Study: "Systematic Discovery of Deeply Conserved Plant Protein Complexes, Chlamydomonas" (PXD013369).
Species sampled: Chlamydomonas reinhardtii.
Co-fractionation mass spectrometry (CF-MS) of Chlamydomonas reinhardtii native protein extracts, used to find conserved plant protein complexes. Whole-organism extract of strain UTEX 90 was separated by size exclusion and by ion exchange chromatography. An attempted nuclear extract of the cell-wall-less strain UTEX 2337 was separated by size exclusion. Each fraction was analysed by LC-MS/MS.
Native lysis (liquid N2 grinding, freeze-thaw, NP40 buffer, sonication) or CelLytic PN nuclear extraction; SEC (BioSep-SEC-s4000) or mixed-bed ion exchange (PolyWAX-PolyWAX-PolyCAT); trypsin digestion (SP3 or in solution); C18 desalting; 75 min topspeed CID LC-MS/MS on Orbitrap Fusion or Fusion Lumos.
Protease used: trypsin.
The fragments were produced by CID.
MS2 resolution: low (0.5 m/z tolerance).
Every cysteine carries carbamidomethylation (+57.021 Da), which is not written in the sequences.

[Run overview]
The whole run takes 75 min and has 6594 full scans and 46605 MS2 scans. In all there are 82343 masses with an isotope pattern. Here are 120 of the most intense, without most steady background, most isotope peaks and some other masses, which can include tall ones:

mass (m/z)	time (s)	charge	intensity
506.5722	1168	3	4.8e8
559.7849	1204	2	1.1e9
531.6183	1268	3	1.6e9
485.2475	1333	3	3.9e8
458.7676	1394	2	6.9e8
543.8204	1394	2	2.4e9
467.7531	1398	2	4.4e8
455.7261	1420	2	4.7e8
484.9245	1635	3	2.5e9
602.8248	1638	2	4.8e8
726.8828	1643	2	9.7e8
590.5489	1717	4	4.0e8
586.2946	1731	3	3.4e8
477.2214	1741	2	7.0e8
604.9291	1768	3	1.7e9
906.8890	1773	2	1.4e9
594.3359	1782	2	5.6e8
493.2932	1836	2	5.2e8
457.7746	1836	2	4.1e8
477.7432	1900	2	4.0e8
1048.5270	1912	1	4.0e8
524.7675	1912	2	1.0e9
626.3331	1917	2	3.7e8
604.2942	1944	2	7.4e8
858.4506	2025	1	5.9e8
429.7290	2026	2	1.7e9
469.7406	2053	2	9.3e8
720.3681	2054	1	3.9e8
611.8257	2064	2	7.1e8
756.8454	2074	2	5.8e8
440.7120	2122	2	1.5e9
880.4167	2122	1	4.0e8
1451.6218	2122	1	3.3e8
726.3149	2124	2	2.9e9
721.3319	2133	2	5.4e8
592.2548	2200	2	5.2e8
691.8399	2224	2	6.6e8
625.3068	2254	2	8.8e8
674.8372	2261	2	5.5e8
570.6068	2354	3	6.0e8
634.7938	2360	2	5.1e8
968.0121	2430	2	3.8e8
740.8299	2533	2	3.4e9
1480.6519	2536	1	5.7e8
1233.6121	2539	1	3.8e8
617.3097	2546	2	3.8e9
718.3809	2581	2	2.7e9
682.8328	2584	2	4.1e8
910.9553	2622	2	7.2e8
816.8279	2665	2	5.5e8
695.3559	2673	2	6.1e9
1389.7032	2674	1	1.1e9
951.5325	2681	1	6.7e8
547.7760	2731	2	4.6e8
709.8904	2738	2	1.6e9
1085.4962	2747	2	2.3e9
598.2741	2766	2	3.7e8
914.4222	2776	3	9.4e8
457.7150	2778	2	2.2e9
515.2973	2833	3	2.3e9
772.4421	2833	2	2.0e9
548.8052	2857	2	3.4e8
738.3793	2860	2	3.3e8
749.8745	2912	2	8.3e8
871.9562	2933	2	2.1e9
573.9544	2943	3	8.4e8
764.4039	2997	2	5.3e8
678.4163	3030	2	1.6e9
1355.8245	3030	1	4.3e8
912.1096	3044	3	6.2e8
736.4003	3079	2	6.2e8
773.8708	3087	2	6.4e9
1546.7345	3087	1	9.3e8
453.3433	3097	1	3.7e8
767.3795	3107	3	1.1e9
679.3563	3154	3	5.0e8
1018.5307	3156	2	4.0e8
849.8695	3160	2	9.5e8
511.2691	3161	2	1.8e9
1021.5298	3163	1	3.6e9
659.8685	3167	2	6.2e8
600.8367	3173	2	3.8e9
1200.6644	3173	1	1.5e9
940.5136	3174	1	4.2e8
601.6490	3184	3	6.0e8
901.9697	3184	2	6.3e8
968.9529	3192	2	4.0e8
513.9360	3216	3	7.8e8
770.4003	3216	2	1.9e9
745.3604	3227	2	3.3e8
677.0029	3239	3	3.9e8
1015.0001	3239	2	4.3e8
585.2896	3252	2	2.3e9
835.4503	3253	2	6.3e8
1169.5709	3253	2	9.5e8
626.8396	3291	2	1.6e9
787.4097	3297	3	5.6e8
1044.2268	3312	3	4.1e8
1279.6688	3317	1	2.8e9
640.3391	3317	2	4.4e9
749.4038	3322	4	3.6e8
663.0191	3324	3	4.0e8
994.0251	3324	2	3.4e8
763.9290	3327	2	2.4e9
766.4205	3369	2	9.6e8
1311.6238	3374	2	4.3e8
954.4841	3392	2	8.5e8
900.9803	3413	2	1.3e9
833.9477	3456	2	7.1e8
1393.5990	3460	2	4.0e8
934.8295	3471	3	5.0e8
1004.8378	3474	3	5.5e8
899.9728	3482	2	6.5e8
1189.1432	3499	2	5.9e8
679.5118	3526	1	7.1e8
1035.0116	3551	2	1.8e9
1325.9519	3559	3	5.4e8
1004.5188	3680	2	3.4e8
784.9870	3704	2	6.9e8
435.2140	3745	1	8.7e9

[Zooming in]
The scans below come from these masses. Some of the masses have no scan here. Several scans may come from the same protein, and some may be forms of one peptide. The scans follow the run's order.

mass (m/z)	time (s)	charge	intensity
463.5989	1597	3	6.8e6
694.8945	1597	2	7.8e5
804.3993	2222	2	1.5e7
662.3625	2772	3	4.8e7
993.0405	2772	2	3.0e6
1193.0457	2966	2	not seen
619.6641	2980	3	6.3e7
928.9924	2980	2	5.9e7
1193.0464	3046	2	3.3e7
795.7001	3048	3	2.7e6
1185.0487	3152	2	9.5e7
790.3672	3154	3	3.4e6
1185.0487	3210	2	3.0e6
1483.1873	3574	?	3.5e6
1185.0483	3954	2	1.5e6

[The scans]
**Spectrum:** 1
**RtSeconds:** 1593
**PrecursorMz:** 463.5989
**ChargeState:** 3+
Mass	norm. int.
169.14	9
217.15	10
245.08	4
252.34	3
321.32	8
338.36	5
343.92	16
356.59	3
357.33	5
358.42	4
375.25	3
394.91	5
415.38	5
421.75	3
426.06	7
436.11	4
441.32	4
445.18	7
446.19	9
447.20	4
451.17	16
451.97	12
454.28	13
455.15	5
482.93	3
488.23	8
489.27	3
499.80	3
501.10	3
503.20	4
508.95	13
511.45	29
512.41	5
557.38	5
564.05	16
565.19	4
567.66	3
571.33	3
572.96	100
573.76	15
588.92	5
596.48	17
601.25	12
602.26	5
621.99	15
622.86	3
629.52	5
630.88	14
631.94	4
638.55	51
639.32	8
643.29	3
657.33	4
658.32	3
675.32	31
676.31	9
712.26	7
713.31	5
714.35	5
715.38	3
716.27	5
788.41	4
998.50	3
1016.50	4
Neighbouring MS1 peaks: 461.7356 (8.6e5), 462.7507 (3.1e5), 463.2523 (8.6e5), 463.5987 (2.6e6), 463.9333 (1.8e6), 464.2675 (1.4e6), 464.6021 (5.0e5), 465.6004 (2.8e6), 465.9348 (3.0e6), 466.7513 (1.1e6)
Peak labels:
ion	m/z
y3 +VEK	375.25
y4 +K	503.20
y6 +GD	675.32
y6++	338.36
y7 +L	788.41
y7++	394.91
y8++ +I	451.17
y9 +D	1016.50
y9++	508.95
y10++ +K	572.96
y11++ +M	638.55
b2 +LM	245.08
b4 +KD	488.23
b5 +I	601.25
b10++	557.38
b11++ +E	621.99
y10-H2O++	564.05
a2	217.15
b4 isotope	489.27
b5 isotope	602.26
y6 isotope	676.31
Best hit: LMKDILGDKVEK
Probability: 0.99
Lower-ranked matches: none found
From: Histidine kinase/HSP90-like ATPase domain-containing protein (CHLRE_09g386750v5, A8J1U1)

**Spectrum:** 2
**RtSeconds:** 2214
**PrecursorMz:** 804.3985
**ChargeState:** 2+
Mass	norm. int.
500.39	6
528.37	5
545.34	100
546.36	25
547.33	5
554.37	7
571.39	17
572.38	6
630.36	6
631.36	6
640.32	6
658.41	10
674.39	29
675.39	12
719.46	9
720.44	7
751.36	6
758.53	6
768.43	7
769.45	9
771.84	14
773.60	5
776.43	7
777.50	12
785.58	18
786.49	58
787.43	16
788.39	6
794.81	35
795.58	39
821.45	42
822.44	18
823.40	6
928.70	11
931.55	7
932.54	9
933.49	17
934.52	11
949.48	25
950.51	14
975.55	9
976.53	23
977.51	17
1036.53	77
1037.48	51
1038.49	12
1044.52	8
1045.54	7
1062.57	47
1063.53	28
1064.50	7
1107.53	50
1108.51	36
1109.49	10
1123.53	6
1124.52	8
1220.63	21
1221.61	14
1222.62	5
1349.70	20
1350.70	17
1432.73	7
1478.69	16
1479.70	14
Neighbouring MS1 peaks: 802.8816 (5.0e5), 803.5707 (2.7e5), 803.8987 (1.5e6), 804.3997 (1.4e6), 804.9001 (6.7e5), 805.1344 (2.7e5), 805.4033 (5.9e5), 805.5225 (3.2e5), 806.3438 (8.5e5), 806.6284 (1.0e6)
Peak labels:
ion	m/z
y4	545.34
y5 +E	674.39
y6 +F	821.45
y7 +Q	949.48
y8 +S	1036.53
y9 +A	1107.53
y10 +L	1220.63
y11 +E	1349.70
y12 +E	1478.69
b4	500.39
b5 +A	571.39
b6 +S	658.41
b7 +Q	786.49
b8 +F	933.49
b9 +E	1062.57
b12 +PLC	1432.73
y4-NH3	528.37
y7-H2O	931.55
y7-NH3	932.54
b5-NH3	554.37
b6-H2O	640.32
b7-H2O	768.43
b7-NH3	769.45
b9-H2O	1044.52
a6	630.36
a7	758.53
p-H2O++	794.81
y4 isotope	546.36
b5 isotope	572.38
b7 isotope	787.43
y6 isotope	822.44
b8 isotope	934.52
y7 isotope	950.51
y8 isotope	1037.48
b9 isotope	1063.53
y9 isotope	1108.51
y10 isotope	1221.61
y11 isotope	1350.70
y12 isotope	1479.70
Best hit: KEELASQFEPLCR at M+1
Probability: 0.99
Lower-ranked matches: none found
From: Histidine kinase/HSP90-like ATPase domain-containing protein (CHLRE_09g386750v5, A8J1U1)

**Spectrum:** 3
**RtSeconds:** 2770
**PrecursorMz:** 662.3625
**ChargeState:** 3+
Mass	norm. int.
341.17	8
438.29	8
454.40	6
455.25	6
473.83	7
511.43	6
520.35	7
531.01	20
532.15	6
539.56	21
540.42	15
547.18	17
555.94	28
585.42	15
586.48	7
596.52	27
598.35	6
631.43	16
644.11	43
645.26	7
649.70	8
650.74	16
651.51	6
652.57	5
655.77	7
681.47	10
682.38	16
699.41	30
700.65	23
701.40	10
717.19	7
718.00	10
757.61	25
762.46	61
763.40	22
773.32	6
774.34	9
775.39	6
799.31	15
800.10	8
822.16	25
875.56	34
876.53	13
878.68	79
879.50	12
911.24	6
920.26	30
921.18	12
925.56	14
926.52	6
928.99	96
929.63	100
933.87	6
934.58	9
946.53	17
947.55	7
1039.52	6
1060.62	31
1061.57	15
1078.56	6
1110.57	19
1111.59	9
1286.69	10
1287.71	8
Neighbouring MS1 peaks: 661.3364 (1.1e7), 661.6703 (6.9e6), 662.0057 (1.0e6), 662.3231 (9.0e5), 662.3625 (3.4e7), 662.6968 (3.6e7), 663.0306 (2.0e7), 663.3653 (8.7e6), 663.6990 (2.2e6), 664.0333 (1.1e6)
Peak labels:
ion	m/z
y5	631.43
y6 +M	762.46
y7 +I	875.56
y7++	438.29
y8 +A	946.53
y8++	473.83
y9 +N	1060.62
y9++	531.01
y11 +PE	1286.69
y11++	644.11
y13++ +IN	757.61
y14++ +E	822.16
y15++ +L	878.68
y16++ +T	928.99
b5	585.42
b6 +N	699.41
b8 +PE	925.56
b9 +N	1039.52
b9++	520.35
b10 +A	1110.57
b10++	555.94
b14++	799.31
b4-NH3	455.25
b6-H2O	681.47
b6-NH3	682.38
b9-H2O++	511.43
b16++ or y16-H2O++	920.26
b5 isotope	586.48
y6 isotope	763.40
y7 isotope	876.53
b8 isotope	926.52
y8 isotope	947.55
y9 isotope	1061.57
b10 isotope	1111.59
y11 isotope	1287.71
Best hit: KTLEINPENAIMNELKK
Probability: 0.99
Lower-ranked matches: none found
From: Histidine kinase/HSP90-like ATPase domain-containing protein (CHLRE_09g386750v5, A8J1U1)

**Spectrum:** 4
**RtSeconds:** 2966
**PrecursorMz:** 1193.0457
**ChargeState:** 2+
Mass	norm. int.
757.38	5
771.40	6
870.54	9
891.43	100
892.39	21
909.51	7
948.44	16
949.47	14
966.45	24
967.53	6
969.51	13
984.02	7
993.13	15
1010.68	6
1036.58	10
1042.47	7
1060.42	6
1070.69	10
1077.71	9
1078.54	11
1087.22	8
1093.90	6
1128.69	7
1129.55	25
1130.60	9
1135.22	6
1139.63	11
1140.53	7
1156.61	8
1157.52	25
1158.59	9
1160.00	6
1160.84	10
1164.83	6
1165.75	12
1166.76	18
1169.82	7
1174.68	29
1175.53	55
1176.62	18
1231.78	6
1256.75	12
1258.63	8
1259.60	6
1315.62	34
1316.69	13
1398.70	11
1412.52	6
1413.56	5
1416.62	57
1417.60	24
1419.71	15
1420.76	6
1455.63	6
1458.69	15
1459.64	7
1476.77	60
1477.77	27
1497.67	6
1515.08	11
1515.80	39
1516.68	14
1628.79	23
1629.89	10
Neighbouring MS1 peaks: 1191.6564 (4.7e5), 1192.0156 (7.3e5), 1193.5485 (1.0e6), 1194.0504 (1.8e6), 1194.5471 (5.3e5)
Peak labels:
ion	m/z
y7	909.51
y8 +G	966.45
y9 +Y	1129.55
y10 +E	1258.63
y11 +G	1315.62
y12 +T	1416.62
y13 +V	1515.80
y14 +L	1628.79
y17++ +PCV	993.13
y18++ +S	1036.58
b7	757.38
b8 +L	870.54
b9 +V	969.51
b10 +T	1070.69
b12 +GE	1256.75
b13 +Y	1419.71
b14 +G	1476.77
y7-H2O	891.43
y8-H2O	948.44
y13-H2O	1497.67
y17-H2O++	984.02
b14-H2O	1458.69
y8 isotope	967.53
y9 isotope	1130.60
y10 isotope	1259.60
y11 isotope	1316.69
y12 isotope	1417.60
b13 isotope	1420.76
b14-H2O isotope	1459.64
b14 isotope	1477.77
y13 isotope	1516.68
y14 isotope	1629.89
Best hit: VVDSPCVLVTGEYGWSANM[+15.9949]ER
Probability: 0.98
Lower-ranked matches: none found
From: Histidine kinase/HSP90-like ATPase domain-containing protein (CHLRE_09g386750v5, A8J1U1)

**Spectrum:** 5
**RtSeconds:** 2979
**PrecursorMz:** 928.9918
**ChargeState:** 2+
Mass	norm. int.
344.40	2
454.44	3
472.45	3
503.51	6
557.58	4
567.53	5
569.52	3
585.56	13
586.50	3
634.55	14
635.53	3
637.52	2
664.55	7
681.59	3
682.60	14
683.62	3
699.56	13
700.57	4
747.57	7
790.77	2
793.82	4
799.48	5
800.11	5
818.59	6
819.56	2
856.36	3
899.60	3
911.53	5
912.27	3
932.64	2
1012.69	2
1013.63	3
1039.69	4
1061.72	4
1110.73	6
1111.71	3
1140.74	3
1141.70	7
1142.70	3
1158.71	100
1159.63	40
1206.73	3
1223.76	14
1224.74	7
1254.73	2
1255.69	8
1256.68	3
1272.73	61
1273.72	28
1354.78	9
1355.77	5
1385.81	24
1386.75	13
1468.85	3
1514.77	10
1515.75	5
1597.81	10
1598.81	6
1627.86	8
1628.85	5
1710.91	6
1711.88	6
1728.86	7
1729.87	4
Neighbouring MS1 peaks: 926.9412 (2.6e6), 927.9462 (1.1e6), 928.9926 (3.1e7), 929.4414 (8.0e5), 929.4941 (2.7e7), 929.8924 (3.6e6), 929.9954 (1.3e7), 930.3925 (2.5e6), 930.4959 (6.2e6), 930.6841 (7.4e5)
Compared with scan 3, this peptide measures about 128.10 Da lighter. The peaks in common include scan 3's b5, b6, b9 and b10. Shifted by that mass: that scan's y5 to 503.51 (y4 here), y6 to 634.55 (y5 here), y7 to 747.57 (y6 here), y8 to 818.59 (y7 here), y9 to 932.64 (y8 here).
Peak labels:
ion	m/z
y4	503.51
y5 +M	634.55
y6 +I	747.57
y7 +A	818.59
y8 +N	932.64
y9 +E	1061.72
y10 +P	1158.71
y11 +N	1272.73
y12 +I	1385.81
y13 +E	1514.77
y14 +L	1627.86
b4	472.45
b5 +I	585.56
b6 +N	699.56
b9 +PEN	1039.69
b10 +A	1110.73
b11 +I	1223.76
b12 +M	1354.78
b13 +N	1468.85
b14 +E	1597.81
y10-H2O	1140.74
y10-NH3	1141.70
y11-H2O	1254.73
y11-NH3	1255.69
b4-H2O	454.44
b5-H2O	567.53
b6-H2O	681.59
b6-NH3	682.60
b11-NH3	1206.73
a5	557.58
b5 isotope	586.50
y5 isotope	635.53
b6-NH3 isotope	683.62
b6 isotope	700.57
y7 isotope	819.56
b10 isotope	1111.71
y10-NH3 isotope	1142.70
y10 isotope	1159.63
b11 isotope	1224.74
y11-NH3 isotope	1256.68
y11 isotope	1273.72
b12 isotope	1355.77
y12 isotope	1386.75
y13 isotope	1515.75
b14 isotope	1598.81
y14 isotope	1628.85
Best hit: KTLEINPENAIMNELK
Probability: 0.99
Lower-ranked matches: none found
From: Histidine kinase/HSP90-like ATPase domain-containing protein (CHLRE_09g386750v5, A8J1U1)

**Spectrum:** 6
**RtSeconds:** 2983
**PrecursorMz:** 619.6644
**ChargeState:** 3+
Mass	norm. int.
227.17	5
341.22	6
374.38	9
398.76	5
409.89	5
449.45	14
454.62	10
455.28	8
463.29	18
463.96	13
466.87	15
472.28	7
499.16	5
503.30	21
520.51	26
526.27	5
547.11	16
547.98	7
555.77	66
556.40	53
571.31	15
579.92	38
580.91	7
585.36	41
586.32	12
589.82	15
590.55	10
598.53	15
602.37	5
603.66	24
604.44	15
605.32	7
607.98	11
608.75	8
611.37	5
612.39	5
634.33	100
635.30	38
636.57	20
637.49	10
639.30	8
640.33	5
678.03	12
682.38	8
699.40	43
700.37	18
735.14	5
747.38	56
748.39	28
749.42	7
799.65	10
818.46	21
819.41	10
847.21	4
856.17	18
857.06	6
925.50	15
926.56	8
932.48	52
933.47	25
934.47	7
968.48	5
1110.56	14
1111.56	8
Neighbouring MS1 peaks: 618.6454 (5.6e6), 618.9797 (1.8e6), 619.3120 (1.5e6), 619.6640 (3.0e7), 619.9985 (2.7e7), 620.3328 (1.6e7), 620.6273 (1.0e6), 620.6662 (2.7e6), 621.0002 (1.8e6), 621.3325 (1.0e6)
The same neutral mass as scan 5, in a different charge state and at about the same time. The peaks in common include that scan's b5, b6, b10, y4, y5, y6, y7 and y8.
Peak labels:
ion	m/z
y4	503.30
y5 +M	634.33
y6 +I	747.38
y6++	374.38
y7 +A	818.46
y7++	409.89
y8 +N	932.48
y8++	466.87
y10++ +PE	579.92
b4	472.28
b5 +I	585.36
b6 +N	699.40
b7++ +P	398.76
b8 +E	925.50
b8++	463.29
b9++ +N	520.51
b10 +A	1110.56
b10++	555.77
b12++ +IM	678.03
b13++ +N	735.14
b14++ +E	799.65
b4-NH3	455.28
b6-NH3	682.38
b15++ or y15-H2O++	856.17
b5 isotope	586.32
y5 isotope	635.30
b6 isotope	700.37
y6 isotope	748.39
y7 isotope	819.41
b8 isotope	926.56
y8 isotope	933.47
b10 isotope	1111.56
Best hit: KTLEINPENAIMNELK
Probability: 0.99
Lower-ranked matches: none found
From: Histidine kinase/HSP90-like ATPase domain-containing protein (CHLRE_09g386750v5, A8J1U1)

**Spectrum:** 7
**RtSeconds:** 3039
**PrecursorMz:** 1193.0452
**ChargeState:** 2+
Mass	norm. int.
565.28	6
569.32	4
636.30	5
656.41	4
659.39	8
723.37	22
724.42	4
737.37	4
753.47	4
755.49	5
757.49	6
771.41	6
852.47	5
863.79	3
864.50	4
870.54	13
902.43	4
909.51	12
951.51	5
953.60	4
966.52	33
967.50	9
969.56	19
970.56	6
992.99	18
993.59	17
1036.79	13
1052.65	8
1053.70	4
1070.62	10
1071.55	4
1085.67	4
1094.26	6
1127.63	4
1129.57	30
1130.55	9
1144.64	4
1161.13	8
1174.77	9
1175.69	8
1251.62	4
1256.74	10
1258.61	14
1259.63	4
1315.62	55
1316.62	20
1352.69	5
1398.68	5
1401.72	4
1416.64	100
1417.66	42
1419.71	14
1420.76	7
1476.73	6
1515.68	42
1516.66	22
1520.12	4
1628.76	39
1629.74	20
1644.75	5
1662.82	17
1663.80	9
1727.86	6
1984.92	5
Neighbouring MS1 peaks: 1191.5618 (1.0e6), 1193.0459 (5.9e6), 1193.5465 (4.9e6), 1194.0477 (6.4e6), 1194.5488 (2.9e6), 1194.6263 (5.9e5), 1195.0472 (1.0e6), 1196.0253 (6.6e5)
Same precursor as scan 4. The peaks in common include that scan's y9, y10, y11, y12, y13, y14, y17++ and y18++.
Peak labels:
ion	m/z
y4	565.28
y5 +A	636.30
y6 +S	723.37
y7 +W	909.51
y8 +G	966.52
y9 +Y	1129.57
y10 +E	1258.61
y11 +G	1315.62
y12 +T	1416.64
y13 +V	1515.68
y14 +L	1628.76
y15 +V	1727.86
y15++	864.50
y17 +PC	1984.92
y17++	992.99
y18++ +S	1036.79
y19++ +D	1094.26
b7	757.49
b8 +L	870.54
b9 +V	969.56
b10 +T	1070.62
b11 +G	1127.63
b12 +E	1256.74
b13 +Y	1419.71
b14 +G	1476.73
b15 +W	1662.82
y12-H2O	1398.68
b8-H2O	852.47
b9-H2O	951.51
b10-H2O	1052.65
b13-H2O	1401.72
b15-H2O	1644.75
y6 isotope	724.42
y8 isotope	967.50
b9 isotope	970.56
b10-H2O isotope	1053.70
b10 isotope	1071.55
y9 isotope	1130.55
y10 isotope	1259.63
y11 isotope	1316.62
y12 isotope	1417.66
b13 isotope	1420.76
y13 isotope	1516.66
y14 isotope	1629.74
b15 isotope	1663.80
Best hit: VVDSPCVLVTGEYGWSANM[+15.9949]ER
Probability: 0.99
Lower-ranked matches: none found
From: Histidine kinase/HSP90-like ATPase domain-containing protein (CHLRE_09g386750v5, A8J1U1)

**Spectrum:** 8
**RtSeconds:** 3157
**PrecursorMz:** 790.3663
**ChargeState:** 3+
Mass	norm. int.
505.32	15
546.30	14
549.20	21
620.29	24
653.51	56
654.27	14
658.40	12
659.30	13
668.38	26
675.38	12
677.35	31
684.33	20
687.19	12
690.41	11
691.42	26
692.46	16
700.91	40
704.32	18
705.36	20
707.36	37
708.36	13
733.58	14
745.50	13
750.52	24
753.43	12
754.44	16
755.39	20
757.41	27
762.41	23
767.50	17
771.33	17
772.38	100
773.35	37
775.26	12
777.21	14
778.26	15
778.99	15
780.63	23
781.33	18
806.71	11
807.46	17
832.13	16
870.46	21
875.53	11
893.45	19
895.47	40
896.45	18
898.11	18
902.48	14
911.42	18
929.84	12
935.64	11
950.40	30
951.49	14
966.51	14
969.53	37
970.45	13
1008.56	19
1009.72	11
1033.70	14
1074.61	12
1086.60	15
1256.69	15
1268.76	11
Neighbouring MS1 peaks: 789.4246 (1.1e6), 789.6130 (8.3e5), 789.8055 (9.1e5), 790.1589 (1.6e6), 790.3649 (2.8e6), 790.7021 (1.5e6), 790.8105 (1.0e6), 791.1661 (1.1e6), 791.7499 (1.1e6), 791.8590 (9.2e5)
Against scan 7, the neutral mass is about 16.00 Da lighter. The peaks in common include that scan's b7, b8, b9 and b12. Shifted by that mass: that scan's y4 to 549.20, y5 to 620.29, y6 to 707.36, y7 to 893.45, y8 to 950.40.
Peak labels:
ion	m/z
y4	549.20
y5 +A	620.29
y6 +S	707.36
y7 +W	893.45
y8 +G	950.40
y12++	700.91
y13++ +V	750.52
b6	658.40
b7 +V	757.41
b8 +L	870.46
b9 +V	969.53
b12 +TGE	1256.69
b15++ +YGW	832.13
b16++ +S	875.53
b19++ +ANM	1033.70
y6 isotope	708.36
b9 isotope	970.45
Best hit: VVDSPCVLVTGEYGWSANMER
Probability: 0.99
Lower-ranked matches: none found
From: Histidine kinase/HSP90-like ATPase domain-containing protein (CHLRE_09g386750v5, A8J1U1)

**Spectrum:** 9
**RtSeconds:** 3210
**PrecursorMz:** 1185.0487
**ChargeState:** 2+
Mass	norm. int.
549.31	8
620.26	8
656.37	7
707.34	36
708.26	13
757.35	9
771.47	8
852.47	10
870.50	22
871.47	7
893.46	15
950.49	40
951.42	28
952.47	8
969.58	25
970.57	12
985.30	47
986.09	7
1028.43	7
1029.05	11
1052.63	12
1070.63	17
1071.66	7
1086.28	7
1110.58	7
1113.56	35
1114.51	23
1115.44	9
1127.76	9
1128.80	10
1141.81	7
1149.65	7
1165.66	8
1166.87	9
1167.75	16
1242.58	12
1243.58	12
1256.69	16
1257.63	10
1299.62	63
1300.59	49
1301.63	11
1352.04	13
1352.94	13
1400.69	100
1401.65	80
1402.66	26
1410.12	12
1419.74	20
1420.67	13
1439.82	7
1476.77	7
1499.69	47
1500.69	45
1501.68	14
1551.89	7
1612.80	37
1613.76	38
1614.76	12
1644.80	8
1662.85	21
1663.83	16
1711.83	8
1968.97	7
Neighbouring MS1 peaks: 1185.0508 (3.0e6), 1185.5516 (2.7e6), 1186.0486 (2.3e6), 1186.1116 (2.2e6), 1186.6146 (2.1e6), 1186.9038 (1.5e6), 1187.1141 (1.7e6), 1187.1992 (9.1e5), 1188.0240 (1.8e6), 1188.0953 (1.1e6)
The same neutral mass as scan 8, at another charge. Recurring here: scan 8's b8, b9, b12, y4, y5, y6, y7 and y8.
Peak labels:
ion	m/z
y4	549.31
y5 +A	620.26
y6 +S	707.34
y7 +W	893.46
y8 +G	950.49
y9 +Y	1113.56
y10 +E	1242.58
y11 +G	1299.62
y12 +T	1400.69
y13 +V	1499.69
y14 +L	1612.80
y15 +V	1711.83
y17 +PC	1968.97
y17++	985.30
y18++ +S	1028.43
y19++ +D	1086.28
b7	757.35
b8 +L	870.50
b9 +V	969.58
b10 +T	1070.63
b11 +G	1127.76
b12 +E	1256.69
b13 +Y	1419.74
b14 +G	1476.77
b15 +W	1662.85
b8-H2O	852.47
b10-H2O	1052.63
b11-NH3	1110.58
b15-H2O	1644.80
y6 isotope	708.26
b8 isotope	871.47
y8 isotope	951.42
b9 isotope	970.57
b10 isotope	1071.66
y9 isotope	1114.51
y10 isotope	1243.58
b12 isotope	1257.63
y11 isotope	1300.59
y12 isotope	1401.65
b13 isotope	1420.67
y13 isotope	1500.69
y14 isotope	1613.76
b15 isotope	1663.83
Best hit: VVDSPCVLVTGEYGWSANMER
Probability: 0.99
Lower-ranked matches: none found
From: Histidine kinase/HSP90-like ATPase domain-containing protein (CHLRE_09g386750v5, A8J1U1)

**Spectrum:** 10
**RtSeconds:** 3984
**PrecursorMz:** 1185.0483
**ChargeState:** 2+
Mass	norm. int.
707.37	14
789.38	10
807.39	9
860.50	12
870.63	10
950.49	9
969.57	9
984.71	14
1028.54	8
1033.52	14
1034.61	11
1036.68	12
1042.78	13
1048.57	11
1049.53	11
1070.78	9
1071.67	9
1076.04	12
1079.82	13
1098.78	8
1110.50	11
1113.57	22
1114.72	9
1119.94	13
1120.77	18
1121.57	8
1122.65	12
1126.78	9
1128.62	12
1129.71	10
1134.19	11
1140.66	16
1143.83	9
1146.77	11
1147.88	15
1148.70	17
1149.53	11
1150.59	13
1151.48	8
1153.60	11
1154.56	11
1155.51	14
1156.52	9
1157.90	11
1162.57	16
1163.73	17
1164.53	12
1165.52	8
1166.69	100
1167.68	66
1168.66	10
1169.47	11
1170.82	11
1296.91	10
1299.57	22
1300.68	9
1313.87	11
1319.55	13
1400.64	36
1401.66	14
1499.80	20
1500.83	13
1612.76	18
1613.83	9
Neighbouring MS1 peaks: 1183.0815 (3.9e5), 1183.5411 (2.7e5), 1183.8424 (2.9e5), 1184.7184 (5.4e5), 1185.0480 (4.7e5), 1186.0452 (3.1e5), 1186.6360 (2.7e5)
The same precursor as scan 9, but 13 min later. Recurring here: scan 9's y6, y8, y9, y11, y12, y13, y14 and y18++.
Peak labels:
ion	m/z
y6	707.37
y8 +GW	950.49
y9 +Y	1113.57
y11 +GE	1299.57
y12 +T	1400.64
y13 +V	1499.80
y14 +L	1612.76
y18++	1028.54
b8	870.63
b9 +V	969.57
y9 isotope	1114.72
y11 isotope	1300.68
y12 isotope	1401.66
y13 isotope	1500.83
y14 isotope	1613.83
Best hit: VVDSPCVLVTGEYGWSANMER
Probability: 0.90
Lower-ranked matches: none found
From: Histidine kinase/HSP90-like ATPase domain-containing protein (CHLRE_09g386750v5, A8J1U1)

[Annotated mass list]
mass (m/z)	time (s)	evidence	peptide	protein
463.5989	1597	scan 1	LMKDILGDKVEK	Histidine kinase/HSP90-like ATPase domain-containing protein (A8J1U1)
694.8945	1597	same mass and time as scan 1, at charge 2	LMKDILGDKVEK	Histidine kinase/HSP90-like ATPase domain-containing protein (A8J1U1)
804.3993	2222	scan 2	KEELASQFEPLCR at M+1	Histidine kinase/HSP90-like ATPase domain-containing protein (A8J1U1)
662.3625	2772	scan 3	KTLEINPENAIMNELKK	Histidine kinase/HSP90-like ATPase domain-containing protein (A8J1U1)
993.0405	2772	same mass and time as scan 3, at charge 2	KTLEINPENAIMNELKK	Histidine kinase/HSP90-like ATPase domain-containing protein (A8J1U1)
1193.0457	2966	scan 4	VVDSPCVLVTGEYGWSANM[+15.9949]ER	Histidine kinase/HSP90-like ATPase domain-containing protein (A8J1U1)
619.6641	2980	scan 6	KTLEINPENAIMNELK	Histidine kinase/HSP90-like ATPase domain-containing protein (A8J1U1)
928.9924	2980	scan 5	KTLEINPENAIMNELK	Histidine kinase/HSP90-like ATPase domain-containing protein (A8J1U1)
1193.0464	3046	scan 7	VVDSPCVLVTGEYGWSANM[+15.9949]ER	Histidine kinase/HSP90-like ATPase domain-containing protein (A8J1U1)
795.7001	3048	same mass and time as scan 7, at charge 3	VVDSPCVLVTGEYGWSANM[+15.9949]ER	Histidine kinase/HSP90-like ATPase domain-containing protein (A8J1U1)
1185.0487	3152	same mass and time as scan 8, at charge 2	VVDSPCVLVTGEYGWSANMER	Histidine kinase/HSP90-like ATPase domain-containing protein (A8J1U1)
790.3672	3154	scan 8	VVDSPCVLVTGEYGWSANMER	Histidine kinase/HSP90-like ATPase domain-containing protein (A8J1U1)
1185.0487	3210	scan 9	VVDSPCVLVTGEYGWSANMER	Histidine kinase/HSP90-like ATPase domain-containing protein (A8J1U1)
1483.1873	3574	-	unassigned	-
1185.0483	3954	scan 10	VVDSPCVLVTGEYGWSANMER	Histidine kinase/HSP90-like ATPase domain-containing protein (A8J1U1)

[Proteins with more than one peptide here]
- Scans 1, 2, 3, 4, 5, 6, 7, 8, 9 and 10: 5 peptides of Histidine kinase/HSP90-like ATPase domain-containing protein (CHLRE_09g386750v5, A8J1U1). These scans cover residues 534-558, 565-585 and 605-621 of its 705 residues.